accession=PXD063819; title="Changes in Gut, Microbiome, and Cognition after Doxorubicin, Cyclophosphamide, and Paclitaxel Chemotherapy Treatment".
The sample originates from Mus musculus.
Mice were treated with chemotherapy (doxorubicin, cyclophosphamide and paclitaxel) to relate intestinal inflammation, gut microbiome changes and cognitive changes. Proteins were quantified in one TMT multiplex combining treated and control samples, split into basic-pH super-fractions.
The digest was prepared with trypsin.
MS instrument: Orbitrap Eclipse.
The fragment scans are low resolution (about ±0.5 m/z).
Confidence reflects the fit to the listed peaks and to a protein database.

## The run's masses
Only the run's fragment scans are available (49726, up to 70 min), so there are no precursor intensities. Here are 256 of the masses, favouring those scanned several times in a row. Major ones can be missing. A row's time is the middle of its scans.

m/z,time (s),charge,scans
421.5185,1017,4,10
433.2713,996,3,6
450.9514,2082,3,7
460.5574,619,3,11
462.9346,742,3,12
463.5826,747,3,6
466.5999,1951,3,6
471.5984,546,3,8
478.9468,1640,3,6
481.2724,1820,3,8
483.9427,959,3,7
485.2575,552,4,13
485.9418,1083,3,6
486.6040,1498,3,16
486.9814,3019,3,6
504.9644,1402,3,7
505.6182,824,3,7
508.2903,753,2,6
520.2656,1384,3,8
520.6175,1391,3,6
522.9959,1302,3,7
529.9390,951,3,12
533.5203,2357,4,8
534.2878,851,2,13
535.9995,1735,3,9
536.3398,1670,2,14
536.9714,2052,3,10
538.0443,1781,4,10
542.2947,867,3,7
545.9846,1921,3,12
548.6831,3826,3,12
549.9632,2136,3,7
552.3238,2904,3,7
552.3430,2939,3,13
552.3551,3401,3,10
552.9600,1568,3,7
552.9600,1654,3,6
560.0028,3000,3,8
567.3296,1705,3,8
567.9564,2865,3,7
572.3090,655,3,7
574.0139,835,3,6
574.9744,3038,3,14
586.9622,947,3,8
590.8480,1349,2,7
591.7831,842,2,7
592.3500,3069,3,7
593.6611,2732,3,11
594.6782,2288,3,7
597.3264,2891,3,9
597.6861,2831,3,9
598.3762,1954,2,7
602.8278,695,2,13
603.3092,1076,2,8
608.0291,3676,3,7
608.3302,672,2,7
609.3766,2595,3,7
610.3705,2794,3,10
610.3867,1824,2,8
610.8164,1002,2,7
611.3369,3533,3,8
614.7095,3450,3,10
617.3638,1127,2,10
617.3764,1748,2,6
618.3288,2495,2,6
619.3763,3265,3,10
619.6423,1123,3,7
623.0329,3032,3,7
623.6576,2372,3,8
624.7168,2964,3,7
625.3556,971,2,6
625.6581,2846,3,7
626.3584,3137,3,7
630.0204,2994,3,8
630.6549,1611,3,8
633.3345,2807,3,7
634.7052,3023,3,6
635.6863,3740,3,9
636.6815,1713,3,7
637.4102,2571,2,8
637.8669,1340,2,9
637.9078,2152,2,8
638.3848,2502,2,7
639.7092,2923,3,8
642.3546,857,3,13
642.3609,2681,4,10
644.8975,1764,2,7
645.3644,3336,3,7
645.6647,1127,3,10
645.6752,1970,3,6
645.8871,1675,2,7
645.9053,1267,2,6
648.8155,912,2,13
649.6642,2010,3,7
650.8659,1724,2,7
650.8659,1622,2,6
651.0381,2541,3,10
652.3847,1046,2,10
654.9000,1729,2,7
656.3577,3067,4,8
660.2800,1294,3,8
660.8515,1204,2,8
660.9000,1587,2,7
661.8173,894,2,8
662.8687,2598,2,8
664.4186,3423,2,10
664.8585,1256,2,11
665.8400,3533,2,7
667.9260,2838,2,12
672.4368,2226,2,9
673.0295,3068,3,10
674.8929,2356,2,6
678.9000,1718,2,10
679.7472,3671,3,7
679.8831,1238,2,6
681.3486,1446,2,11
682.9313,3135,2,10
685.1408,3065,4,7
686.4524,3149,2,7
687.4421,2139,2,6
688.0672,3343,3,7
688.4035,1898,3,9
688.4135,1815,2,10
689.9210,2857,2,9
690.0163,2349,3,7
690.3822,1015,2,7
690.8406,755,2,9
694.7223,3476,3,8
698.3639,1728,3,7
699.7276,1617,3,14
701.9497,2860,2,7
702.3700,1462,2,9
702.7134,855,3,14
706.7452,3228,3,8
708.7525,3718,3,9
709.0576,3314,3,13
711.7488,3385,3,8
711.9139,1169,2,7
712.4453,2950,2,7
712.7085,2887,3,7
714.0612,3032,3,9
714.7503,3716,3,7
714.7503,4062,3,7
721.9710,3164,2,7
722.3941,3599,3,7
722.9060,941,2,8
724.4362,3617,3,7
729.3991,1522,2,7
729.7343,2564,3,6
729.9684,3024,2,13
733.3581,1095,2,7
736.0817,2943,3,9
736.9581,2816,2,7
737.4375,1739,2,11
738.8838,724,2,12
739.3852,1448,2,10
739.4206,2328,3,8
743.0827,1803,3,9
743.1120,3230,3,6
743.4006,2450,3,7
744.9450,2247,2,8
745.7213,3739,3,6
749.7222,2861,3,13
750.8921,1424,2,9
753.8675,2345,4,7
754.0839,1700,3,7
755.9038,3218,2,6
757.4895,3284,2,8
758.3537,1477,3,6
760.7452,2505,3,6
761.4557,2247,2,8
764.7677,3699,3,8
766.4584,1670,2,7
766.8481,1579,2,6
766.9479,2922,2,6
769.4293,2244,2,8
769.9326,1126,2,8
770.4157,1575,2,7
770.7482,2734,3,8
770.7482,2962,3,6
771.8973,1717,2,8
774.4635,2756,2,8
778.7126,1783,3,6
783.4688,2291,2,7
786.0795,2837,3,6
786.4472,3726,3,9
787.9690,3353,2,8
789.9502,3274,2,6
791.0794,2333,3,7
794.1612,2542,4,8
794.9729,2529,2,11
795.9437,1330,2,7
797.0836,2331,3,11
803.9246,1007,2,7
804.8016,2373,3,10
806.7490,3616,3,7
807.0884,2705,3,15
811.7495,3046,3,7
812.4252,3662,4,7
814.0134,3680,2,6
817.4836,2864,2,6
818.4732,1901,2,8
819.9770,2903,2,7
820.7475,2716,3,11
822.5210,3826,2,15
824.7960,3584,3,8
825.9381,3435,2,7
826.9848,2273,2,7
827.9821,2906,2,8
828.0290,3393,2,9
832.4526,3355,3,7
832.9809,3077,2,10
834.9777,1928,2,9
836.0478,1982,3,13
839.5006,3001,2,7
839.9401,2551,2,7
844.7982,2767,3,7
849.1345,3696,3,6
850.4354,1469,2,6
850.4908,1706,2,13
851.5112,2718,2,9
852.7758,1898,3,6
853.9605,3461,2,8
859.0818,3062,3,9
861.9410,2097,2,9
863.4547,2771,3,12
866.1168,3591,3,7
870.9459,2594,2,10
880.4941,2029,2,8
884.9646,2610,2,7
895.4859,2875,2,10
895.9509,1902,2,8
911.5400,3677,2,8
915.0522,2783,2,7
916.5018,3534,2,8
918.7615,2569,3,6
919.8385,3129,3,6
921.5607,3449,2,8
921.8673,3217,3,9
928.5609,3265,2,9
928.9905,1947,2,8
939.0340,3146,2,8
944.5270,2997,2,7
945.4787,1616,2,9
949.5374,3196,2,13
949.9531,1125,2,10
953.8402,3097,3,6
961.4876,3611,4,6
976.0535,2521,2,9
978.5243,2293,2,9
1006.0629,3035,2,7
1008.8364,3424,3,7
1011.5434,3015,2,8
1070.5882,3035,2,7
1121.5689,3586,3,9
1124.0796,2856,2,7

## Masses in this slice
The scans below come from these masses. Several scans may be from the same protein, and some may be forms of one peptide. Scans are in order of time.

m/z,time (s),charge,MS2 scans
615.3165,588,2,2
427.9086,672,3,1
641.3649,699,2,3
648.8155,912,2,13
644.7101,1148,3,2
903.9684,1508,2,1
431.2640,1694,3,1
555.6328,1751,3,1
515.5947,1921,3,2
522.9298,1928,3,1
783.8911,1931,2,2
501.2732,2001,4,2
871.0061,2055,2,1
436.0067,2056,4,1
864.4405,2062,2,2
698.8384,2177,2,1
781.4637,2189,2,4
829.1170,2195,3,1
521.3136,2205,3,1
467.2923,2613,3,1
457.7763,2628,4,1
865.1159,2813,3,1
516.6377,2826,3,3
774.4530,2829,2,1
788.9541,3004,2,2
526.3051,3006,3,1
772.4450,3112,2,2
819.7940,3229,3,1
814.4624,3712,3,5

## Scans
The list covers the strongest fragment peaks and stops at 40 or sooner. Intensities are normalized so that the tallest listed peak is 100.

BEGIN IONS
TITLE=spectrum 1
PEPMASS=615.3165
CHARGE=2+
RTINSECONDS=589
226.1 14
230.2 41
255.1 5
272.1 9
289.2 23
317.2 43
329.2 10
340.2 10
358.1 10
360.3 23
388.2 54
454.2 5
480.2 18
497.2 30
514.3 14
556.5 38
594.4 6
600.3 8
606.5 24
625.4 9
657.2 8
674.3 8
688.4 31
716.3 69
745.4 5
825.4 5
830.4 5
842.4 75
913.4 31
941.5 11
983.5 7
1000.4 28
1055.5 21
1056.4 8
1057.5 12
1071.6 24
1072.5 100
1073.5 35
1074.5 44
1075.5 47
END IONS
Putative peptide: [TMT6plex]-SAPAC[Carbamidomethyl]PQNR - very strong
Protein: Eosinophil peroxidase (Epx, P49290)
Ions assigned: y2-NH3+ = 272.1 | a1+ or y2+ = 289.2 | b1+ = 317.2 | a2+ = 360.3 | b2+ = 388.2 | y4-NH3+ = 497.2 | y4+ = 514.3 | b4+ = 556.5 | p-H2O++ = 606.5 | y5-NH3+ = 657.2 | y5+ = 674.3 | b5+ = 716.3 | y6+ = 745.4 | y7-NH3+ = 825.4 | y7+ = 842.4 | y8+ = 913.4 | b7+ = 941.5 | b8+ = 1055.5 | b8+ M+1 = 1056.4

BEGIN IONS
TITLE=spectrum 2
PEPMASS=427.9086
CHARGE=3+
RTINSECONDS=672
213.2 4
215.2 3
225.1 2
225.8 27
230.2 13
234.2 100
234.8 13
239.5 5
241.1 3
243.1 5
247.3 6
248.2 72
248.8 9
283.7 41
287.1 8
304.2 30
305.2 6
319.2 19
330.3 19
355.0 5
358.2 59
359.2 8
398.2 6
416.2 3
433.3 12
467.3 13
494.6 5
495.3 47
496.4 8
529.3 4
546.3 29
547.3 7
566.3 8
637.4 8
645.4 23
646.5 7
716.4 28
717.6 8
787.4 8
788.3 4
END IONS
Putative peptide: [TMT6plex]-QHAAVLEER - very strong
Protein: Bifunctional 3'-phosphoadenosine 5'-phosphosulfate synthase 2 (Papss2, O88428)
Ions assigned: b2++ = 248.2 | b3++ = 283.7 | y2-NH3+ = 287.1 | y2+ = 304.2 | b4++ = 319.2 | a1+ = 330.3 | b1+ = 358.2 | b1+ M+1 = 359.2 | y3+ = 433.3 | a2+ = 467.3 | b2+ = 495.3 | b2+ M+1 = 496.4 | y4+ = 546.3 | y4+ M+1 = 547.3 | b3+ = 566.3 | b4+ = 637.4 | y5+ = 645.4 | y5+ M+1 = 646.5 | y6+ = 716.4 | y6+ M+1 = 717.6 | y7+ = 787.4 | y7+ M+1 = 788.3

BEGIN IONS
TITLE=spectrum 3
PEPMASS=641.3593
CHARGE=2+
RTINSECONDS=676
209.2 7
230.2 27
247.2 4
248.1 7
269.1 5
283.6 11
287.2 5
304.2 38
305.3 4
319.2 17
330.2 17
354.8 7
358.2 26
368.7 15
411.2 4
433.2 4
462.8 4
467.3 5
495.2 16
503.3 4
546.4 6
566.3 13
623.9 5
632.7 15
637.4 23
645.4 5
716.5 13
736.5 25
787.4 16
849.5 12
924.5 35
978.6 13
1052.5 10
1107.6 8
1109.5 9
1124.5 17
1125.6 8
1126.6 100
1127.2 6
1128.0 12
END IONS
The same neutral mass as scan 2, at another charge and at about the same time. Recurring here: that scan's b4+, b4++, y2+, y3+, y4+, y5+, y6+ and y7+.
Putative peptide: [TMT6plex]-QHAAVLEER - very strong
Protein: Bifunctional 3'-phosphoadenosine 5'-phosphosulfate synthase 2 (Papss2, O88428)
Ions assigned: y2-NH3+ = 287.2 | y2+ = 304.2 | b4++ = 319.2 | a1+ = 330.2 | b1+ = 358.2 | b5++ = 368.7 | y3+ = 433.2 | y8++ = 462.8 | a2+ = 467.3 | b2+ = 495.2 | y4+ = 546.4 | b3+ = 566.3 | b4+ = 637.4 | y5+ = 645.4 | y6+ = 716.5 | b5+ = 736.5 | y7+ = 787.4 | b6+ = 849.5 | y8+ = 924.5 | b7+ = 978.6 | b8+ = 1107.6

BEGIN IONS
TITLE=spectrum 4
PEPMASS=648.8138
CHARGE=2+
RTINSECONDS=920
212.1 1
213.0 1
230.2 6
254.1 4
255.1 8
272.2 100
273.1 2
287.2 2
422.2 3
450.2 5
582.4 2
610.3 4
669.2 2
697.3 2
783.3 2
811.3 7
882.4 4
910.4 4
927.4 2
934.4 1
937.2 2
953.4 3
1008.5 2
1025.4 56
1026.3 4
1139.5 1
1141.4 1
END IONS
Putative peptide: [TMT6plex]-GYC[Carbamidomethyl]SNVDPR - very strong
Protein: Eosinophil peroxidase (Epx, P49290)
Ions assigned: y2-H2O+ = 254.1 | y2-NH3+ = 255.1 | y2+ = 272.2 | b1+ = 287.2 | a2+ = 422.2 | b2+ = 450.2 | b3+ = 610.3 | b4+ = 697.3 | a5+ = 783.3 | b5+ = 811.3 | a6+ = 882.4 | b6+ = 910.4 | b7-NH3+ = 1008.5 | b7+ = 1025.4 | b7+ M+1 = 1026.3

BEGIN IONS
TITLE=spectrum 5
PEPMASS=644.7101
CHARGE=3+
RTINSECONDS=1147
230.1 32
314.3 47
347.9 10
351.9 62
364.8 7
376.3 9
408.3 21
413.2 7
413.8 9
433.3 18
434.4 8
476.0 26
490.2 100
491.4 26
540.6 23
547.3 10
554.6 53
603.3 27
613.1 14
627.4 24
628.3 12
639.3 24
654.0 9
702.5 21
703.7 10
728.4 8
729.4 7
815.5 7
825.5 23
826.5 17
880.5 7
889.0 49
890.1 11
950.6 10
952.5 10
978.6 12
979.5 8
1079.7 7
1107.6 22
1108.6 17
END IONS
Putative peptide: [TMT6plex]-K[TMT6plex]DLYEPTHGGK[TMT6plex] - very strong
Protein: Bifunctional 3'-phosphoadenosine 5'-phosphosulfate synthase 2 (Papss2, O88428)
Ions assigned: y4++ = 314.3 | b2++ = 351.9 | y5++ = 364.8 | y1+ = 376.3 | b3++ = 408.3 | y6++ = 413.2 | y2+ = 433.3 | y3+ = 490.2 | y3+ M+1 = 491.4 | b5++ = 554.6 | b6++ = 603.3 | y4+ = 627.4 | y4+ M+1 = 628.3 | b2+ = 702.5 | y5+ = 728.4 | b3+ = 815.5 | y6+ = 825.5 | b4+ = 978.6 | b4+ M+1 = 979.5 | a5+ = 1079.7 | b5+ = 1107.6 | b5+ M+1 = 1108.6

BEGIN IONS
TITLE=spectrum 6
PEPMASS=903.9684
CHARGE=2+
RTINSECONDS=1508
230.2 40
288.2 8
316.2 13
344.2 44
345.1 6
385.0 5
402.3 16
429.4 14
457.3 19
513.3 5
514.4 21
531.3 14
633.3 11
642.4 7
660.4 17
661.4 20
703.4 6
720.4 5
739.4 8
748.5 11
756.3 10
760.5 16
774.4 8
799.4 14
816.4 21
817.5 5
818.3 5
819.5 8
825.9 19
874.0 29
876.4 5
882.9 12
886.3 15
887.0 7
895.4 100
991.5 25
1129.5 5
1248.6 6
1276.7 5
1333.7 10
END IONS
Putative peptide: [TMT6plex]-NLGFSAGDREENIR - very strong
Protein: Bifunctional 3'-phosphoadenosine 5'-phosphosulfate synthase 2 (Papss2, O88428)
Ions assigned: y2+ = 288.2 | a1+ = 316.2 | b1+ = 344.2 | y3+ = 402.3 | a2+ = 429.4 | b2+ = 457.3 | y4-H2O+ = 513.3 | b3+ = 514.4 | y4+ = 531.3 | a4+ = 633.3 | y5-H2O+ = 642.4 | y5+ = 660.4 | b4+ = 661.4 | b11++ = 703.4 | a5+ = 720.4 | b5+ = 748.5 | b12++ = 760.5 | y6-NH3+ = 799.4 | y6+ = 816.4 | y6+ M+1 = 817.5 | b6+ = 819.5 | b7+ = 876.4 | p-H2O++ = 895.4 | b8+ = 991.5 | a10+ = 1248.6 | b10+ = 1276.7 | y12-NH3+ = 1333.7

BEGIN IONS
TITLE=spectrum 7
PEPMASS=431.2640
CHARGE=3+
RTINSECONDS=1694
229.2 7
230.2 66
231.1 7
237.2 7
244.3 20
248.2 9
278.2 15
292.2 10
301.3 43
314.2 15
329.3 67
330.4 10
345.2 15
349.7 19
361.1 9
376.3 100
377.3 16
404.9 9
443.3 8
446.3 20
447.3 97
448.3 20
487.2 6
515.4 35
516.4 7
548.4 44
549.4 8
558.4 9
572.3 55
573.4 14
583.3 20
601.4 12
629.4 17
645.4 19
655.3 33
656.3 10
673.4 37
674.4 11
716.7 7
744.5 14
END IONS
Putative peptide: [TMT6plex]-VWGTATAK[TMT6plex] - very strong
Protein: Bifunctional 3'-phosphoadenosine 5'-phosphosulfate synthase 2 (Papss2, O88428)
Ions assigned: a1+ = 301.3 | b1+ = 329.3 | y5++ = 361.1 | y1+ = 376.3 | y1+ M+1 = 377.3 | y2+ = 447.3 | y2+ M+1 = 448.3 | a2+ = 487.2 | b2+ = 515.4 | b2+ M+1 = 516.4 | y3+ = 548.4 | y3+ M+1 = 549.4 | b3+ = 572.3 | b3+ M+1 = 573.4 | y4-H2O+ = 601.4 | b4+ = 673.4 | b4+ M+1 = 674.4 | b5+ = 744.5

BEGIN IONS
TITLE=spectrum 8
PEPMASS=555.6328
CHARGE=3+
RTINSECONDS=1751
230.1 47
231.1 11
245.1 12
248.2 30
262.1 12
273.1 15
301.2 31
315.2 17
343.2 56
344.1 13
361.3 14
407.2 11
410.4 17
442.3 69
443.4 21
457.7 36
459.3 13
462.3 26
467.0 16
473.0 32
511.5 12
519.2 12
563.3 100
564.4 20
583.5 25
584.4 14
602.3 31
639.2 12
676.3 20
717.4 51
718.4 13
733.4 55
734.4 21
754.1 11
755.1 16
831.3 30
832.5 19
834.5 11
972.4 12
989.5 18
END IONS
Putative peptide: [TMT6plex]-IVC[Carbamidomethyl]DNTGITTVSR - very strong
Protein: Eosinophil peroxidase (Epx, P49290)
Ions assigned: y2-NH3+ = 245.1 | y2+ = 262.1 | a1+ = 315.2 | b1+ = 343.2 | y3+ = 361.3 | b2+ = 442.3 | b2+ M+1 = 443.4 | b6-H2O++ = 457.7 | y4+ = 462.3 | b6++ = 467.0 | y5+ = 563.3 | y5+ M+1 = 564.4 | b3+ or b9++ = 602.3 | y6+ = 676.3 | b4+ = 717.4 | b4+ M+1 = 718.4 | y7+ = 733.4 | y7+ M+1 = 734.4 | b5+ = 831.3 | y8+ = 834.5 | b7-NH3+ = 972.4 | b7+ = 989.5

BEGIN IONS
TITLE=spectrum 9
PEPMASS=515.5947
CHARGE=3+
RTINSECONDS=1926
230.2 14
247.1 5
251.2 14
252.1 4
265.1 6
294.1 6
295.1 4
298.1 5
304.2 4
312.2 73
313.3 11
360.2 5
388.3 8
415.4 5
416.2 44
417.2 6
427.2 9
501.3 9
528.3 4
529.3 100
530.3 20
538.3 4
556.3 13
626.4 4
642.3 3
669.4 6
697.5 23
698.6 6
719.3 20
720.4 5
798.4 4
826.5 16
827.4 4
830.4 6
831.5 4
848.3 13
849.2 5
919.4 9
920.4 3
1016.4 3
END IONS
Putative peptide: [TMT6plex]-WLPAEYEDHR - very strong
Protein: Eosinophil peroxidase (Epx, P49290)
Ions assigned: y2-H2O+ = 294.1 | y2+ = 312.2 | y5++ = 360.2 | a1+ = 388.3 | b1+ = 416.2 | b1+ M+1 = 417.2 | y3+ = 427.2 | a2+ = 501.3 | b2+ = 529.3 | b2+ M+1 = 530.3 | y4-H2O+ = 538.3 | y4+ = 556.3 | b3+ = 626.4 | a4+ = 669.4 | b4+ = 697.5 | b4+ M+1 = 698.6 | y5+ = 719.3 | y5+ M+1 = 720.4 | b5+ = 826.5 | b5+ M+1 = 827.4 | y6-H2O+ = 830.4 | y6-H2O+ M+1 = 831.5 | y6+ = 848.3 | y6+ M+1 = 849.2 | y7+ = 919.4 | y7+ M+1 = 920.4 | y8+ = 1016.4

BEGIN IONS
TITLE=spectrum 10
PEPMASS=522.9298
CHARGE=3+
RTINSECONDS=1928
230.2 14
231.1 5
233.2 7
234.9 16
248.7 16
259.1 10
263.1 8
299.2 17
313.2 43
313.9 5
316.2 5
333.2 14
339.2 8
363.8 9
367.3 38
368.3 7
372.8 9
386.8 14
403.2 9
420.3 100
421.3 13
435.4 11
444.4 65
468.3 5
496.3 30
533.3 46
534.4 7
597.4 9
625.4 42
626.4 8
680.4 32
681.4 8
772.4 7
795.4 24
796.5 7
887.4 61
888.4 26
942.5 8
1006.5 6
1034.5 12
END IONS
Putative peptide: [TMT6plex]-HEEFDFISGTR - very strong
Protein: Bifunctional 3'-phosphoadenosine 5'-phosphosulfate synthase 2 (Papss2, O88428)
Ions assigned: b2++ = 248.7 | b3++ = 313.2 | y3-NH3+ = 316.2 | y3+ = 333.2 | a1+ = 339.2 | b1+ = 367.3 | b1+ M+1 = 368.3 | b4++ = 386.8 | y4-NH3+ = 403.2 | y4+ = 420.3 | y4+ M+1 = 421.3 | b5-H2O++ = 435.4 | b5++ = 444.4 | a2+ = 468.3 | b2+ = 496.3 | y5+ = 533.3 | y5+ M+1 = 534.4 | a3+ = 597.4 | b3+ = 625.4 | b3+ M+1 = 626.4 | y6+ = 680.4 | y6+ M+1 = 681.4 | b4+ = 772.4 | y7+ = 795.4 | y7+ M+1 = 796.5 | b5+ = 887.4 | b5+ M+1 = 888.4 | y8+ = 942.5 | b6+ = 1034.5

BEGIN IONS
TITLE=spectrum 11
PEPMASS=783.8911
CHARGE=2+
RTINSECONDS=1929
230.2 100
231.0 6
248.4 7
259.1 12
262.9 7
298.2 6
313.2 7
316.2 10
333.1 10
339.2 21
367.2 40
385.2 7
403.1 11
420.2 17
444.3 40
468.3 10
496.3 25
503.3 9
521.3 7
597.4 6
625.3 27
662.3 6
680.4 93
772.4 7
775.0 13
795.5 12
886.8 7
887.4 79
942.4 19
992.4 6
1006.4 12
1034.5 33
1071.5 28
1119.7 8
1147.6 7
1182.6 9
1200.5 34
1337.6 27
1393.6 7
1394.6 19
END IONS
Same neutral mass as scan 10, at another charge and at about the same time. Shared peaks include that scan's b5+, b5++, b6+, y3+, y4+, y6+, y7+ and y8+.
Putative peptide: [TMT6plex]-HEEFDFISGTR - very strong
Protein: Bifunctional 3'-phosphoadenosine 5'-phosphosulfate synthase 2 (Papss2, O88428)
Ions assigned: y2-NH3+ = 259.1 | y3-NH3+ = 316.2 | y3+ = 333.1 | a1+ = 339.2 | b1+ = 367.2 | y4-NH3+ = 403.1 | y4+ = 420.2 | b5++ = 444.3 | a2+ = 468.3 | b2+ = 496.3 | a3+ = 597.4 | b3+ = 625.3 | y6-H2O+ = 662.3 | y6+ = 680.4 | b4+ = 772.4 | p-H2O++ = 775.0 | y7+ = 795.5 | b5+ = 887.4 | y8+ = 942.4 | a6+ = 1006.4 | b6+ = 1034.5 | y9+ = 1071.5 | b7+ = 1147.6 | y10+ = 1200.5

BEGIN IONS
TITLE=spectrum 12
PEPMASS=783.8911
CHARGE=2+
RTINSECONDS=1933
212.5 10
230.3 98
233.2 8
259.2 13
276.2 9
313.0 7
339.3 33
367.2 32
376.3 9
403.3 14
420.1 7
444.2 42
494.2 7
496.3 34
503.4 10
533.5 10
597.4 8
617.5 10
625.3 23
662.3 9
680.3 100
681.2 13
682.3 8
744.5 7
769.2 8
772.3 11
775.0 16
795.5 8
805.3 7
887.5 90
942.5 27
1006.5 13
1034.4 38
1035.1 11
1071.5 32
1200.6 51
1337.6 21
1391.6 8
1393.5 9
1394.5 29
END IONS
The same precursor as scan 11 and at about the same time. The peaks in common include scan 11's b5++, b6+, y4+, y6+, y7+, y8+, y9+ and y10+.
Putative peptide: [TMT6plex]-HEEFDFISGTR - very strong
Protein: Bifunctional 3'-phosphoadenosine 5'-phosphosulfate synthase 2 (Papss2, O88428)
Ions assigned: y2+ = 276.2 | a1+ = 339.3 | b1+ = 367.2 | y4+ = 420.1 | b5++ = 444.2 | b2+ = 496.3 | a3+ = 597.4 | b3+ = 625.3 | y6-H2O+ = 662.3 | y6+ = 680.3 | y6+ M+1 = 681.2 | a4+ = 744.5 | b4+ = 772.3 | p-H2O++ = 775.0 | y7+ = 795.5 | b5+ = 887.5 | y8+ = 942.5 | a6+ = 1006.5 | b6+ = 1034.4 | y9+ = 1071.5 | y10+ = 1200.6

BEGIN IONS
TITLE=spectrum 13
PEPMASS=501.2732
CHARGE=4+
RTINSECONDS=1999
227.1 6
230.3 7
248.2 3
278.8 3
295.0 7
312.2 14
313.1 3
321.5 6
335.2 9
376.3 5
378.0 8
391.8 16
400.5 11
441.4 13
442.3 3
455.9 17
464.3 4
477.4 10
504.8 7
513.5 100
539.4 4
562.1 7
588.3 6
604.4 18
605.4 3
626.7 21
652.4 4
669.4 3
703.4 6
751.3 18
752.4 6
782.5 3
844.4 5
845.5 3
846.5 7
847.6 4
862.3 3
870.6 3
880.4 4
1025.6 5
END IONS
Putative peptide: [TMT6plex]-RVALLQDPEFYEHR - very strong
Protein: Bifunctional 3'-phosphoadenosine 5'-phosphosulfate synthase 2 (Papss2, O88428)
Ions assigned: b3++ = 278.8 | y2+ = 312.2 | b4++ = 335.2 | y5++ = 376.3 | b5++ = 391.8 | y3+ = 441.4 | y3+ M+1 = 442.3 | b6++ = 455.9 | b7++ = 513.5 | b3-NH3+ = 539.4 | b8++ = 562.1 | y4+ = 604.4 | y4+ M+1 = 605.4 | b9++ = 626.7 | b4-NH3+ = 652.4 | b4+ = 669.4 | y5+ = 751.3 | y5+ M+1 = 752.4 | b5+ = 782.5 | y6-H2O+ = 862.3 | y6+ = 880.4 | b7+ = 1025.6

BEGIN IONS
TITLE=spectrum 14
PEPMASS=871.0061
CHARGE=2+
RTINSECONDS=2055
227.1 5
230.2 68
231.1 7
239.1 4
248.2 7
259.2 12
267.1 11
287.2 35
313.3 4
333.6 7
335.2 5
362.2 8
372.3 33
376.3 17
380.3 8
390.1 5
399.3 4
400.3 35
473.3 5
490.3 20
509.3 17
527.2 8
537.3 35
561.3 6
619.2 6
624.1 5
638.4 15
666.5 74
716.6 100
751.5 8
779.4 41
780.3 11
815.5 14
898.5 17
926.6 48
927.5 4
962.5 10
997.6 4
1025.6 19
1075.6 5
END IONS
Putative peptide: [TMT6plex]-GIHELFVPENK[TMT6plex] - very strong
Protein: Bifunctional 3'-phosphoadenosine 5'-phosphosulfate synthase 2 (Papss2, O88428)
Ions assigned: a1+ = 259.2 | b1+ = 287.2 | a2+ = 372.3 | y1+ = 376.3 | y5-H2O++ = 399.3 | b2+ = 400.3 | y2-NH3+ = 473.3 | y2+ = 490.3 | a3+ = 509.3 | b3+ = 537.3 | y3+ = 619.2 | a4+ = 638.4 | b4+ = 666.5 | y4+ = 716.6 | a5+ = 751.5 | b5+ = 779.4 | b5+ M+1 = 780.3 | y5+ = 815.5 | a6+ = 898.5 | b6+ = 926.6 | b6+ M+1 = 927.5 | y6+ = 962.5 | a7+ = 997.6 | b7+ = 1025.6 | y7+ = 1075.6

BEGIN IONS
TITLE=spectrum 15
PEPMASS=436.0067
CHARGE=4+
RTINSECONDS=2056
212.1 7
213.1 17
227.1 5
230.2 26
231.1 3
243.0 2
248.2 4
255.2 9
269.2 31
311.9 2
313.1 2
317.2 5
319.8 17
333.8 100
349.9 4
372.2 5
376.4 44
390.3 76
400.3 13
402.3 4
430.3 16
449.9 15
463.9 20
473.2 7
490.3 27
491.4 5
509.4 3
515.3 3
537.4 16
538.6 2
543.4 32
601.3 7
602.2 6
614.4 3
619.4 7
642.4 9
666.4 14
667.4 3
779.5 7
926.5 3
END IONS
Same neutral mass as scan 14, in a different charge state and at about the same time. Shared peaks include that scan's b2+, b3+, b4+, b5+, b6+, y1+, y2+ and y3+.
Putative peptide: [TMT6plex]-GIHELFVPENK[TMT6plex] - very strong
Protein: Bifunctional 3'-phosphoadenosine 5'-phosphosulfate synthase 2 (Papss2, O88428)
Ions assigned: b3++ = 269.2 | b4++ = 333.8 | y1+ = 376.4 | b5++ = 390.3 | b2+ = 400.3 | b6++ = 463.9 | y2+ = 490.3 | y2+ M+1 = 491.4 | a3+ = 509.4 | b3+ = 537.4 | y3-H2O+ = 601.3 | y3+ = 619.4 | b4+ = 666.4 | b4+ M+1 = 667.4 | b5+ = 779.5 | b6+ = 926.5

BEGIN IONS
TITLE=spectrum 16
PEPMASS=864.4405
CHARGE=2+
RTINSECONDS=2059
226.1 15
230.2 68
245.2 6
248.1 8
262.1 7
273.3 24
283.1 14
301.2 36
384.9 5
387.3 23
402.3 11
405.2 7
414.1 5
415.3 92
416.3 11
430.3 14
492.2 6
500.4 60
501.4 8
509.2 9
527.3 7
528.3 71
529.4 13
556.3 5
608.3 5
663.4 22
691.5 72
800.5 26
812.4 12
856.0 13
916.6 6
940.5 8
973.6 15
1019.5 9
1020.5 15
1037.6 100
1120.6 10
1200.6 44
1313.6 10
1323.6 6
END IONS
Putative peptide: [TMT6plex]-ANIYPQGFVSC[Carbamidomethyl]SR - very strong
Protein: Eosinophil peroxidase (Epx, P49290)
Ions assigned: y2-NH3+ = 245.2 | y2+ = 262.1 | a1+ = 273.3 | b1+ = 301.2 | a2+ = 387.3 | y3-NH3+ = 405.2 | b2+ = 415.3 | b2+ M+1 = 416.3 | y4-NH3+ = 492.2 | a3+ = 500.4 | y4+ = 509.2 | b3+ = 528.3 | b3+ M+1 = 529.4 | y5+ = 608.3 | a4+ = 663.4 | b4+ = 691.5 | y7+ = 812.4 | b6+ = 916.6 | y8+ = 940.5 | b7+ = 973.6 | y9-H2O+ = 1019.5 | y9-NH3+ = 1020.5 | y9+ = 1037.6 | b8+ = 1120.6 | y10+ = 1200.6 | y11+ = 1313.6

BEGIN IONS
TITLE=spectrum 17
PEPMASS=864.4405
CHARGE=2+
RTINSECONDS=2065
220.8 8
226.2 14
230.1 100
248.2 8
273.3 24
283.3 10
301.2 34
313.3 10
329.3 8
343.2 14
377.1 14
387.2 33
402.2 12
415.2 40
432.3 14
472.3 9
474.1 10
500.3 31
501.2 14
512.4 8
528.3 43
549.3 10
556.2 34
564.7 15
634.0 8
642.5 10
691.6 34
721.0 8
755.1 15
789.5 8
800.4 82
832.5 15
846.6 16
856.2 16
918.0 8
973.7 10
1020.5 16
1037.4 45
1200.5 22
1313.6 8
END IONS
Same precursor as scan 16 and at about the same time. The peaks in common include scan 16's b1+, b2+, b3+, y9+, y10+ and y11+.
Putative peptide: [TMT6plex]-ANIYPQGFVSC[Carbamidomethyl]SR - strong
Protein: Eosinophil peroxidase (Epx, P49290)
Ions assigned: b1+ = 301.2 | a2+ = 387.2 | b2+ = 415.2 | a3+ = 500.3 | b3+ = 528.3 | p-NH3++ = 856.2 | y9-NH3+ = 1020.5 | y9+ = 1037.4 | y10+ = 1200.5 | y11+ = 1313.6

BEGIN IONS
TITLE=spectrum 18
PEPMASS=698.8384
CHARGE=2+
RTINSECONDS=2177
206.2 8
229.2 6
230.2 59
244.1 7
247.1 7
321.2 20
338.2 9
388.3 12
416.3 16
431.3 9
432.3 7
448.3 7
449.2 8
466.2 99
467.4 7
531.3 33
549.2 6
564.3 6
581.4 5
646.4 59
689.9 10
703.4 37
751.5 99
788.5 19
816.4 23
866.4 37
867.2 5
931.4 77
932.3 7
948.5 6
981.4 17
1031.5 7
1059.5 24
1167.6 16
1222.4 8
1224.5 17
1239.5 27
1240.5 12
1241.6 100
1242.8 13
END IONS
Putative peptide: [TMT6plex]-WDDGLDQYR - very strong
Protein: Bifunctional 3'-phosphoadenosine 5'-phosphosulfate synthase 2 (Papss2, O88428)
Ions assigned: y2-NH3+ = 321.2 | y2+ = 338.2 | a1+ = 388.3 | b1+ = 416.3 | y3-H2O+ = 448.3 | y3-NH3+ = 449.2 | y3+ = 466.2 | y3+ M+1 = 467.4 | b2+ = 531.3 | y4-NH3+ = 564.3 | y4+ = 581.4 | b3+ = 646.4 | p-H2O++ = 689.9 | b4+ = 703.4 | y6+ = 751.5 | a5+ = 788.5 | b5+ = 816.4 | y7+ = 866.4 | y7+ M+1 = 867.2 | b6+ = 931.4 | b6+ M+1 = 932.3 | y8+ = 981.4 | a7+ = 1031.5 | b7+ = 1059.5 | b8+ = 1222.4

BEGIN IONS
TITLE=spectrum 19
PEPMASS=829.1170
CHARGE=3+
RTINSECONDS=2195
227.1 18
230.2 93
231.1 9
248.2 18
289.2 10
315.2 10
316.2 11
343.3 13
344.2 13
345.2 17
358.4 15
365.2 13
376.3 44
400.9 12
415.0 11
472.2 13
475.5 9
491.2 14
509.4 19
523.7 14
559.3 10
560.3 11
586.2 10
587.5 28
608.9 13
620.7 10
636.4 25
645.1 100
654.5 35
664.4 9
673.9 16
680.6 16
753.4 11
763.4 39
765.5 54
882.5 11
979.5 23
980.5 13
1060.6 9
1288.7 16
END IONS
Putative peptide: [TMT6plex]-K[TMT6plex]QLGC[Carbamidomethyl]QDAFPEVYDK[TMT6plex] - very strong
Protein: Delta(24)-sterol reductase (Dhcr24, Q8VCH6)
Ions assigned: b2++ or y1-H2O+ = 358.4 | y1+ = 376.3 | b3++ = 415.0 | y2+ = 491.2 | b1+ = 587.5 | b7++ = 645.1 | y3+ = 654.5 | b8++ = 680.6 | y4+ = 753.4 | y5+ = 882.5 | y6+ = 979.5 | y6+ M+1 = 980.5 | b7+ = 1288.7

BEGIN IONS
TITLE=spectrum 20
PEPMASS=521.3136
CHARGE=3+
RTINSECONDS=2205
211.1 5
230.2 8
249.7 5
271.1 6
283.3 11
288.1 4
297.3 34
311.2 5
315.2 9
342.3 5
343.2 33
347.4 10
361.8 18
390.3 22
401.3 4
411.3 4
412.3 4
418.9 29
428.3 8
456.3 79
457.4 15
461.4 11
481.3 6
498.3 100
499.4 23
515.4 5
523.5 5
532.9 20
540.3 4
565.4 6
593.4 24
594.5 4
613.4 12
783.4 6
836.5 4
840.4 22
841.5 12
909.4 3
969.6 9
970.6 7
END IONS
Putative peptide: [TMT6plex]-IIHEGGIDPILR - very strong
Protein: Eosinophil peroxidase (Epx, P49290)
Ions assigned: y4++ = 249.7 | y2-NH3+ = 271.1 | y2+ = 288.1 | b3++ = 297.3 | a1+ = 315.2 | b1+ = 343.2 | b4++ = 361.8 | b5++ = 390.3 | y3+ = 401.3 | b6++ = 418.9 | a2+ = 428.3 | b2+ = 456.3 | b2+ M+1 = 457.4 | y4-NH3+ = 481.3 | y4+ = 498.3 | y4+ M+1 = 499.4 | p-H2O+++ = 515.4 | b8++ = 532.9 | a3+ = 565.4 | b3+ = 593.4 | b3+ M+1 = 594.5 | y5+ = 613.4 | y7+ = 783.4 | b6+ = 836.5 | y8+ = 840.4 | y8+ M+1 = 841.5 | y9+ = 969.6 | y9+ M+1 = 970.6

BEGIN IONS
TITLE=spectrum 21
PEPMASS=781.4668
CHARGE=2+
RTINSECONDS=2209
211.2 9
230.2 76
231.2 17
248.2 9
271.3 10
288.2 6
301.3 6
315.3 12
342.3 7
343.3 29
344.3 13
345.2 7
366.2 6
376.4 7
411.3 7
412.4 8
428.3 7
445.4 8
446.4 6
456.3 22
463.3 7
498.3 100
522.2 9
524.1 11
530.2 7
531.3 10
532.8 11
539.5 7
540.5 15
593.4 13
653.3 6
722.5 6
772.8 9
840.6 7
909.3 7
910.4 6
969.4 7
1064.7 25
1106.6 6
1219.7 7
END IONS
The same neutral mass as scan 20, at another charge and at about the same time. Shared peaks include that scan's b1+, b2+, b3+, b8++, y2+, y4+, y8+ and y9+.
Putative peptide: [TMT6plex]-IIHEGGIDPILR - very strong
Protein: Eosinophil peroxidase (Epx, P49290)
Ions assigned: y2-NH3+ = 271.3 | y2+ = 288.2 | a1+ = 315.3 | b1+ = 343.3 | a2+ = 428.3 | b2+ = 456.3 | y4+ = 498.3 | b8-H2O++ = 524.1 | b8++ = 532.8 | b3+ = 593.4 | b4+ = 722.5 | p-H2O++ = 772.8 | y8+ = 840.6 | y9+ = 969.4 | b8+ = 1064.7 | y10+ = 1106.6 | y11+ = 1219.7

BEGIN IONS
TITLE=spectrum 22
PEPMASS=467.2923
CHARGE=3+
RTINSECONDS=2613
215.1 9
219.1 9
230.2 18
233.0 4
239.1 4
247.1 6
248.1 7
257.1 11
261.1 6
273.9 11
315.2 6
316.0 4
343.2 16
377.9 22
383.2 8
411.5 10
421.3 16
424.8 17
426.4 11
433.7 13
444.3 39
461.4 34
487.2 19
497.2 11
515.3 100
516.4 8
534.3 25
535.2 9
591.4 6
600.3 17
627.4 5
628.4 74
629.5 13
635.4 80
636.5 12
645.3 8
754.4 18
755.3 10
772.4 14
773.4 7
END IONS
Putative peptide: [TMT6plex]-LTALHTLFVR - very strong
Protein: Eosinophil peroxidase (Epx, P49290)
Ions assigned: y2-NH3+ = 257.1 | a1+ = 315.2 | b1+ = 343.2 | y6-H2O++ = 377.9 | b5++ = 383.2 | y3+ = 421.3 | b6-H2O++ = 424.8 | b6++ = 433.7 | b2+ = 444.3 | p-H2O+++ = 461.4 | a3+ = 487.2 | b3-H2O+ = 497.2 | b3+ = 515.3 | b3+ M+1 = 516.4 | y4+ = 534.3 | y4+ M+1 = 535.2 | b4+ = 628.4 | b4+ M+1 = 629.5 | y5+ = 635.4 | y5+ M+1 = 636.5 | y6-H2O+ = 754.4 | y6-H2O+ M+1 = 755.3 | y6+ = 772.4 | y6+ M+1 = 773.4

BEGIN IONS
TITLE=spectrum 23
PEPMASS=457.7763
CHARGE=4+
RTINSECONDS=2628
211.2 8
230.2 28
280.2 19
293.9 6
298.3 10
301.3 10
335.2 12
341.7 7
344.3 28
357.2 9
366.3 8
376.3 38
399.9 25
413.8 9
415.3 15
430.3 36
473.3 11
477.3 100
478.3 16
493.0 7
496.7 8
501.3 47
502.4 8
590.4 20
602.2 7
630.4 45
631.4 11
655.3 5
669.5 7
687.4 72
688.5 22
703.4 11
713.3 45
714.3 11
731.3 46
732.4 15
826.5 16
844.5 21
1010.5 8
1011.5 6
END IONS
Putative peptide: [TMT6plex]-AEAETLPSLPITK[TMT6plex] - very strong
Protein: Bifunctional 3'-phosphoadenosine 5'-phosphosulfate synthase 2 (Papss2, O88428)
Ions assigned: b1+ = 301.3 | y4++ = 344.3 | b5++ = 366.3 | y1+ = 376.3 | b6-H2O++ = 413.8 | b2+ = 430.3 | a3+ = 473.3 | y2+ = 477.3 | y2+ M+1 = 478.3 | y7++ = 493.0 | b3+ = 501.3 | b3+ M+1 = 502.4 | y3+ = 590.4 | b4+ = 630.4 | b4+ M+1 = 631.4 | y4-H2O+ = 669.5 | y4+ = 687.4 | y4+ M+1 = 688.5 | a5+ = 703.4 | b5-H2O+ = 713.3 | b5-H2O+ M+1 = 714.3 | b5+ = 731.3 | b5+ M+1 = 732.4 | b6-H2O+ = 826.5 | b6+ = 844.5 | b8-H2O+ = 1010.5 | b8-H2O+ M+1 = 1011.5

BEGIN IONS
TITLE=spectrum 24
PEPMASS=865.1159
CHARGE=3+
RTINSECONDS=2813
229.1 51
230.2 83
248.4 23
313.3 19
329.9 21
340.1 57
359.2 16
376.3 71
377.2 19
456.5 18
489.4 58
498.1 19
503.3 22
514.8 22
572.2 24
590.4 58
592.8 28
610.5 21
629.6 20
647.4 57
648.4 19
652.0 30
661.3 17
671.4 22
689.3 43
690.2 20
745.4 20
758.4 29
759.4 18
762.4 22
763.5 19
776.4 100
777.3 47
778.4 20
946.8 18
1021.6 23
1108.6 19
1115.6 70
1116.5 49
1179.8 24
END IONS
Putative peptide: [TMT6plex]-C[Carbamidomethyl]LSVSPGGQWLASGSDDGTLK[TMT6plex] - very strong
Protein: Ribosome biogenesis protein BOP1 (Bop1, P97452)
Ions assigned: y1-NH3+ = 359.2 | y1+ = 376.3 | y1+ M+1 = 377.2 | y2+ = 489.4 | b2+ = 503.3 | y4+ = 647.4 | y4+ M+1 = 648.4 | b4-H2O+ = 671.4 | b4+ = 689.3 | b4+ M+1 = 690.2 | y5-NH3+ = 745.4 | b5-H2O+ = 758.4 | b5-H2O+ M+1 = 759.4 | y5+ = 762.4 | b5+ = 776.4 | b5+ M+1 = 777.3 | y8+ = 1021.6 | y9+ = 1108.6 | b9+ = 1115.6 | b9+ M+1 = 1116.5 | y10+ = 1179.8

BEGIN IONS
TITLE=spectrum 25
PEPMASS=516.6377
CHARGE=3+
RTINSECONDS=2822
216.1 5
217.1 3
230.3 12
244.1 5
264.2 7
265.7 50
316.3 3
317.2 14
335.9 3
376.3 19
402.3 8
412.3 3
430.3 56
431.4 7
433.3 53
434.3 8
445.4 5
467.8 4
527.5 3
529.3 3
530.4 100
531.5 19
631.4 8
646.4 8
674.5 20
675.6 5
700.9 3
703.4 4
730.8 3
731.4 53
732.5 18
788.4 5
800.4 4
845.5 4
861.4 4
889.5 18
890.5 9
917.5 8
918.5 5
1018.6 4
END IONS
Putative peptide: [TMT6plex]-SLPFGWTPGK[TMT6plex] - very strong
Protein: Eosinophil peroxidase (Epx, P49290)
Ions assigned: y3++ = 265.7 | y4++ = 316.3 | b1+ = 317.2 | y1+ = 376.3 | a2+ = 402.3 | b2-H2O+ = 412.3 | b2+ = 430.3 | b2+ M+1 = 431.4 | y2+ = 433.3 | y2+ M+1 = 434.3 | b3+ = 527.5 | y3+ = 530.4 | y3+ M+1 = 531.5 | y4+ = 631.4 | a4+ = 646.4 | b4+ = 674.5 | b4+ M+1 = 675.6 | b5+ = 731.4 | b5+ M+1 = 732.5 | b6+ = 917.5 | b6+ M+1 = 918.5 | b7+ = 1018.6

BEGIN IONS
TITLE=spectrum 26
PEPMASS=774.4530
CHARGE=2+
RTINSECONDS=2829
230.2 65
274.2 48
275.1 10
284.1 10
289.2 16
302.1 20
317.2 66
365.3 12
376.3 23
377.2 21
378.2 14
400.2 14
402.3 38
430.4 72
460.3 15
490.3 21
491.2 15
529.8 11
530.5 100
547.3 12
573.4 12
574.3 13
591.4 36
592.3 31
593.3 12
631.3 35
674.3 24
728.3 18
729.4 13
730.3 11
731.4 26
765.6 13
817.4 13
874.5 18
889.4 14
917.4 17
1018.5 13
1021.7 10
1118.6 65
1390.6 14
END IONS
Same neutral mass as scan 25, at another charge and at about the same time. Shared peaks include that scan's b2+, b4+, b5+, b6+, b7+, y1+, y3+ and y4+.
Putative peptide: [TMT6plex]-SLPFGWTPGK[TMT6plex] - very strong
Protein: Eosinophil peroxidase (Epx, P49290)
Ions assigned: a1+ = 289.2 | b1+ = 317.2 | y1+ = 376.3 | y5-H2O++ = 400.2 | a2+ = 402.3 | b2+ = 430.4 | y3+ = 530.5 | y4+ = 631.3 | b4+ = 674.3 | b5+ = 731.4 | p-H2O++ = 765.6 | y5+ = 817.4 | y6+ = 874.5 | b6+ = 917.4 | b7+ = 1018.5 | y7+ = 1021.7 | y8+ = 1118.6

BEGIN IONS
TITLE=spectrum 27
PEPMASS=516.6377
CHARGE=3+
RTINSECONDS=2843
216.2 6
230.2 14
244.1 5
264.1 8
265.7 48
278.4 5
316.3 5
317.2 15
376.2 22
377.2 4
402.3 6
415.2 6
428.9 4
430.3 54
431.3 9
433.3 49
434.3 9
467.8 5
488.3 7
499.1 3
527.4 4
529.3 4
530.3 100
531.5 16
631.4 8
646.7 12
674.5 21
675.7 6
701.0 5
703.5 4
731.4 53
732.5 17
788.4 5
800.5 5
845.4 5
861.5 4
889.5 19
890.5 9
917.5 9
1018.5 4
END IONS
Same precursor as scan 25 and at about the same time. The peaks in common include scan 25's b6+, b7+, y1+, y2+, y3+, y3++, y4+ and y4++.
Putative peptide: [TMT6plex]-SLPFGWTPGK[TMT6plex] - very strong
Protein: Eosinophil peroxidase (Epx, P49290)
Ions assigned: y3++ = 265.7 | y4++ = 316.3 | b1+ = 317.2 | y1+ = 376.2 | y1+ M+1 = 377.2 | a2+ = 402.3 | y2-H2O+ = 415.2 | y6-H2O++ = 428.9 | b2+ = 430.3 | b2+ M+1 = 431.3 | y2+ = 433.3 | y2+ M+1 = 434.3 | b3+ = 527.4 | y3+ = 530.3 | y3+ M+1 = 531.5 | y4+ = 631.4 | b4+ = 674.5 | b5+ = 731.4 | b5+ M+1 = 732.5 | y5-NH3+ = 800.5 | b6+ = 917.5 | b7+ = 1018.5

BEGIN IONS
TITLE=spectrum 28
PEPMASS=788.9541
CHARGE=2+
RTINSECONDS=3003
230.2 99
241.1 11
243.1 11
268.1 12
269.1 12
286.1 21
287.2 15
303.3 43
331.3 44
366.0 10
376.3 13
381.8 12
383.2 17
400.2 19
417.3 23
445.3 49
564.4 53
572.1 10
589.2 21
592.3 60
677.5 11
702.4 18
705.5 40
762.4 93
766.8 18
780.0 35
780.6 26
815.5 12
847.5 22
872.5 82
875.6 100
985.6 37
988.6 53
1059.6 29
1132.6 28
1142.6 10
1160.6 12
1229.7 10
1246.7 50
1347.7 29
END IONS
Putative peptide: [TMT6plex]-TNFLGLLATNQR - very strong
Protein: Eosinophil peroxidase (Epx, P49290)
Ions assigned: y2-NH3+ = 286.1 | a1+ or y2+ = 303.3 | b1+ = 331.3 | y3-NH3+ = 400.2 | a2+ or y3+ = 417.3 | b2+ = 445.3 | a3+ = 564.4 | y5+ = 589.2 | b3+ = 592.3 | a4+ = 677.5 | y6+ = 702.4 | b4+ = 705.5 | b5+ = 762.4 | p-H2O++ = 780.0 | y7+ = 815.5 | a6+ = 847.5 | y8+ = 872.5 | b6+ = 875.6 | y9+ = 985.6 | b7+ = 988.6 | b8+ = 1059.6 | y10+ = 1132.6 | b9-H2O+ = 1142.6 | b9+ = 1160.6 | y11-NH3+ = 1229.7 | y11+ = 1246.7

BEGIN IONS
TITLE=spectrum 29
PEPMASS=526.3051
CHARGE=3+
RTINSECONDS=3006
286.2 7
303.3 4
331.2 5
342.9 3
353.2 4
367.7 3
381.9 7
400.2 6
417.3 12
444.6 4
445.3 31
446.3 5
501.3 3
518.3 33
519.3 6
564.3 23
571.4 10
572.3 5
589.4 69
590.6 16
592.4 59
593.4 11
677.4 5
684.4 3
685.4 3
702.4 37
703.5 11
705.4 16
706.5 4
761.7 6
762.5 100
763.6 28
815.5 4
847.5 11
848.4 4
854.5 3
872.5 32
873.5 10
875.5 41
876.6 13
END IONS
Same neutral mass as scan 28, at another charge and at about the same time. The peaks in common include that scan's b3+, b4+, b5+, b6+, y5+, y6+, y7+ and y8+.
Putative peptide: [TMT6plex]-TNFLGLLATNQR - very strong
Protein: Eosinophil peroxidase (Epx, P49290)
Ions assigned: y2-NH3+ = 286.2 | b1+ = 331.2 | y3-NH3+ = 400.2 | y3+ = 417.3 | b2+ = 445.3 | b2+ M+1 = 446.3 | y4-NH3+ = 501.3 | y4+ = 518.3 | y4+ M+1 = 519.3 | a3+ = 564.3 | y5-H2O+ = 571.4 | y5+ = 589.4 | b3+ = 592.4 | b3+ M+1 = 593.4 | a4+ = 677.4 | y6-H2O+ = 684.4 | y6-NH3+ = 685.4 | y6+ = 702.4 | y6+ M+1 = 703.5 | b4+ = 705.4 | b4+ M+1 = 706.5 | b5+ = 762.5 | b5+ M+1 = 763.6 | y7+ = 815.5 | y8+ = 872.5 | y8+ M+1 = 873.5 | b6+ = 875.5 | b6+ M+1 = 876.6

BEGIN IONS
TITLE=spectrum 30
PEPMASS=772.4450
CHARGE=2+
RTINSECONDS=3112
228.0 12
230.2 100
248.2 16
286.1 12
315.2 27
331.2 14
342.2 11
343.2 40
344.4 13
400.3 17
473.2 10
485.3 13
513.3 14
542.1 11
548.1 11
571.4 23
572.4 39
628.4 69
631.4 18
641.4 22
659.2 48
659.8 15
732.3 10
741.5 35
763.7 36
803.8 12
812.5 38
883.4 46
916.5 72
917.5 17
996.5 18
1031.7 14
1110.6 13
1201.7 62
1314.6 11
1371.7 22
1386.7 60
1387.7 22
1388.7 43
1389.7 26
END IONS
Putative peptide: [TMT6plex]-IGLDLAALNMQR - very strong
Protein: Eosinophil peroxidase (Epx, P49290)
Ions assigned: y2-NH3+ = 286.1 | a1+ = 315.2 | b1+ = 343.2 | b2+ = 400.3 | a3+ = 485.3 | b3+ = 513.3 | y4+ = 548.1 | b4+ = 628.4 | y6+ = 732.3 | b5+ = 741.5 | p-H2O++ = 763.7 | b6+ = 812.5 | b7+ = 883.4 | y8+ = 916.5 | y8+ M+1 = 917.5 | b8+ = 996.5 | y9+ = 1031.7 | b9+ = 1110.6 | y11+ = 1201.7

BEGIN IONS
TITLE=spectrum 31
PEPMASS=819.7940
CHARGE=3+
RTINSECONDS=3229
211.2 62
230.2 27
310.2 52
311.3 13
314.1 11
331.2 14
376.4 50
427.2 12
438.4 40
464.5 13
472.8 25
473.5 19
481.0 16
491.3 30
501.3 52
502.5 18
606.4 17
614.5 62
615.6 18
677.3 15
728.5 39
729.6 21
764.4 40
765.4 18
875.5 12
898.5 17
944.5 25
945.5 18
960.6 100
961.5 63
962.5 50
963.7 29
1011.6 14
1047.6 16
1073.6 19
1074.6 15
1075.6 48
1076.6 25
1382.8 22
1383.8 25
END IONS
Putative peptide: [TMT6plex]-DGVINM[Oxidation]SIPIVLPVSADDK[TMT6plex] - very strong
Protein: Bifunctional 3'-phosphoadenosine 5'-phosphosulfate synthase 2 (Papss2, O88428)
Ions assigned: y1+ = 376.4 | b6++ = 438.4 | y7++ = 481.0 | y2+ = 491.3 | b3+ = 501.3 | b3+ M+1 = 502.5 | y3+ = 606.4 | b4+ = 614.5 | b4+ M+1 = 615.6 | y4+ = 677.3 | b5+ = 728.5 | b5+ M+1 = 729.6 | y5+ = 764.4 | y5+ M+1 = 765.4 | b6+ = 875.5 | b7-H2O+ = 944.5 | y7+ = 960.6 | y7+ M+1 = 961.5 | a8+ = 1047.6 | y8+ = 1073.6 | y8+ M+1 = 1074.6 | b8+ = 1075.6 | b8+ M+1 = 1076.6 | y11+ = 1382.8

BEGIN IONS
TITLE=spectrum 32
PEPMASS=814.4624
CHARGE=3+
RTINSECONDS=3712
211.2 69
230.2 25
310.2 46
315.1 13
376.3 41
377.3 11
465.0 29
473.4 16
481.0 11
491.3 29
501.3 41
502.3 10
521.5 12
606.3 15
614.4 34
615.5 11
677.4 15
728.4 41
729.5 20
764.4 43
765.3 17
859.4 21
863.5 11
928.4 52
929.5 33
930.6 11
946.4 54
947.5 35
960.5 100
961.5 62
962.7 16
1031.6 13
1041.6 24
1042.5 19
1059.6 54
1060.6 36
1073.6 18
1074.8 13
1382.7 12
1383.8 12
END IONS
Relative to scan 31, the neutral mass is about 15.99 Da lighter. Shared peaks include scan 31's y2+, y3+, y4+, y5+, y7+, y7++, y8+ and y11+. Shifted by that mass: that scan's b6+ to 859.4, b8+ to 1059.6.
Putative peptide: [TMT6plex]-DGVINMSIPIVLPVSADDK[TMT6plex] - very strong
Protein: Bifunctional 3'-phosphoadenosine 5'-phosphosulfate synthase 2 (Papss2, O88428)
Ions assigned: y1+ = 376.3 | y1+ M+1 = 377.3 | y7++ = 481.0 | y2+ = 491.3 | b3+ = 501.3 | b3+ M+1 = 502.3 | y3+ = 606.3 | b4+ = 614.4 | b4+ M+1 = 615.5 | y4+ = 677.4 | b5+ = 728.4 | b5+ M+1 = 729.5 | y5+ = 764.4 | y5+ M+1 = 765.3 | b6+ = 859.4 | y6+ = 863.5 | b7-H2O+ = 928.4 | b7-H2O+ M+1 = 929.5 | b7+ = 946.4 | b7+ M+1 = 947.5 | y7+ = 960.5 | y7+ M+1 = 961.5 | a8+ = 1031.6 | b8-H2O+ = 1041.6 | b8+ = 1059.6 | b8+ M+1 = 1060.6 | y8+ = 1073.6 | y8+ M+1 = 1074.8 | y11+ = 1382.7 | y11+ M+1 = 1383.8

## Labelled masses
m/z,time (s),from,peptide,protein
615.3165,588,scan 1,[TMT6plex]-SAPAC[Carbamidomethyl]PQNR,Epx
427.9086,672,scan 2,[TMT6plex]-QHAAVLEER,Papss2
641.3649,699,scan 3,[TMT6plex]-QHAAVLEER,Papss2
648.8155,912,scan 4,[TMT6plex]-GYC[Carbamidomethyl]SNVDPR,Epx
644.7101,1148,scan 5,[TMT6plex]-K[TMT6plex]DLYEPTHGGK[TMT6plex],Papss2
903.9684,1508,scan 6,[TMT6plex]-NLGFSAGDREENIR,Papss2
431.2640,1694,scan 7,[TMT6plex]-VWGTATAK[TMT6plex],Papss2
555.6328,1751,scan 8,[TMT6plex]-IVC[Carbamidomethyl]DNTGITTVSR,Epx
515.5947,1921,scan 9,[TMT6plex]-WLPAEYEDHR,Epx
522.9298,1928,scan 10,[TMT6plex]-HEEFDFISGTR,Papss2
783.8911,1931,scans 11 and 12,[TMT6plex]-HEEFDFISGTR,Papss2
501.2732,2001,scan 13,[TMT6plex]-RVALLQDPEFYEHR,Papss2
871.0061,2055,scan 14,[TMT6plex]-GIHELFVPENK[TMT6plex],Papss2
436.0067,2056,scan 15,[TMT6plex]-GIHELFVPENK[TMT6plex],Papss2
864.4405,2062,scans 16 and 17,[TMT6plex]-ANIYPQGFVSC[Carbamidomethyl]SR,Epx
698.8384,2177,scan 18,[TMT6plex]-WDDGLDQYR,Papss2
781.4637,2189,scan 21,[TMT6plex]-IIHEGGIDPILR,Epx
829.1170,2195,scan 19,[TMT6plex]-K[TMT6plex]QLGC[Carbamidomethyl]QDAFPEVYDK[TMT6plex],Dhcr24
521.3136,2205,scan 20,[TMT6plex]-IIHEGGIDPILR,Epx
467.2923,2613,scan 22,[TMT6plex]-LTALHTLFVR,Epx
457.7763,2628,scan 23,[TMT6plex]-AEAETLPSLPITK[TMT6plex],Papss2
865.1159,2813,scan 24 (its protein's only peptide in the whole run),[TMT6plex]-C[Carbamidomethyl]LSVSPGGQWLASGSDDGTLK[TMT6plex],Bop1 (rests on one peptide)
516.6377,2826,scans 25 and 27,[TMT6plex]-SLPFGWTPGK[TMT6plex],Epx
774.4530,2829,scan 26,[TMT6plex]-SLPFGWTPGK[TMT6plex],Epx
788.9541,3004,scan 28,[TMT6plex]-TNFLGLLATNQR,Epx
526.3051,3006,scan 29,[TMT6plex]-TNFLGLLATNQR,Epx
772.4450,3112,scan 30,[TMT6plex]-IGLDLAALNMQR,Epx
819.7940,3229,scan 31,[TMT6plex]-DGVINM[Oxidation]SIPIVLPVSADDK[TMT6plex],Papss2
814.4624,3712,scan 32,[TMT6plex]-DGVINMSIPIVLPVSADDK[TMT6plex],Papss2

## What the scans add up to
- Scans 1, 4, 8, 9, 16, 17, 20, 21, 22, 25, 26, 27, 28, 29 and 30: 10 peptides of Eosinophil peroxidase (Epx, P49290). These scans cover residues 171-190, 288-296, 330-341, 385-394, 454-462, 510-521, 552-563, 675-687 and 692-704 of its 716 residues.
- Scans 2, 3, 5, 6, 7, 10, 11, 12, 13, 14, 15, 18, 23, 31 and 32: 10 peptides of Bifunctional 3'-phosphoadenosine 5'-phosphosulfate synthase 2 (Papss2, O88428). These scans cover residues 89-102, 224-234, 240-252, 295-313, 330-343, 351-358, 385-393, 467-475, 530-540 and 576-586 of its 621 residues.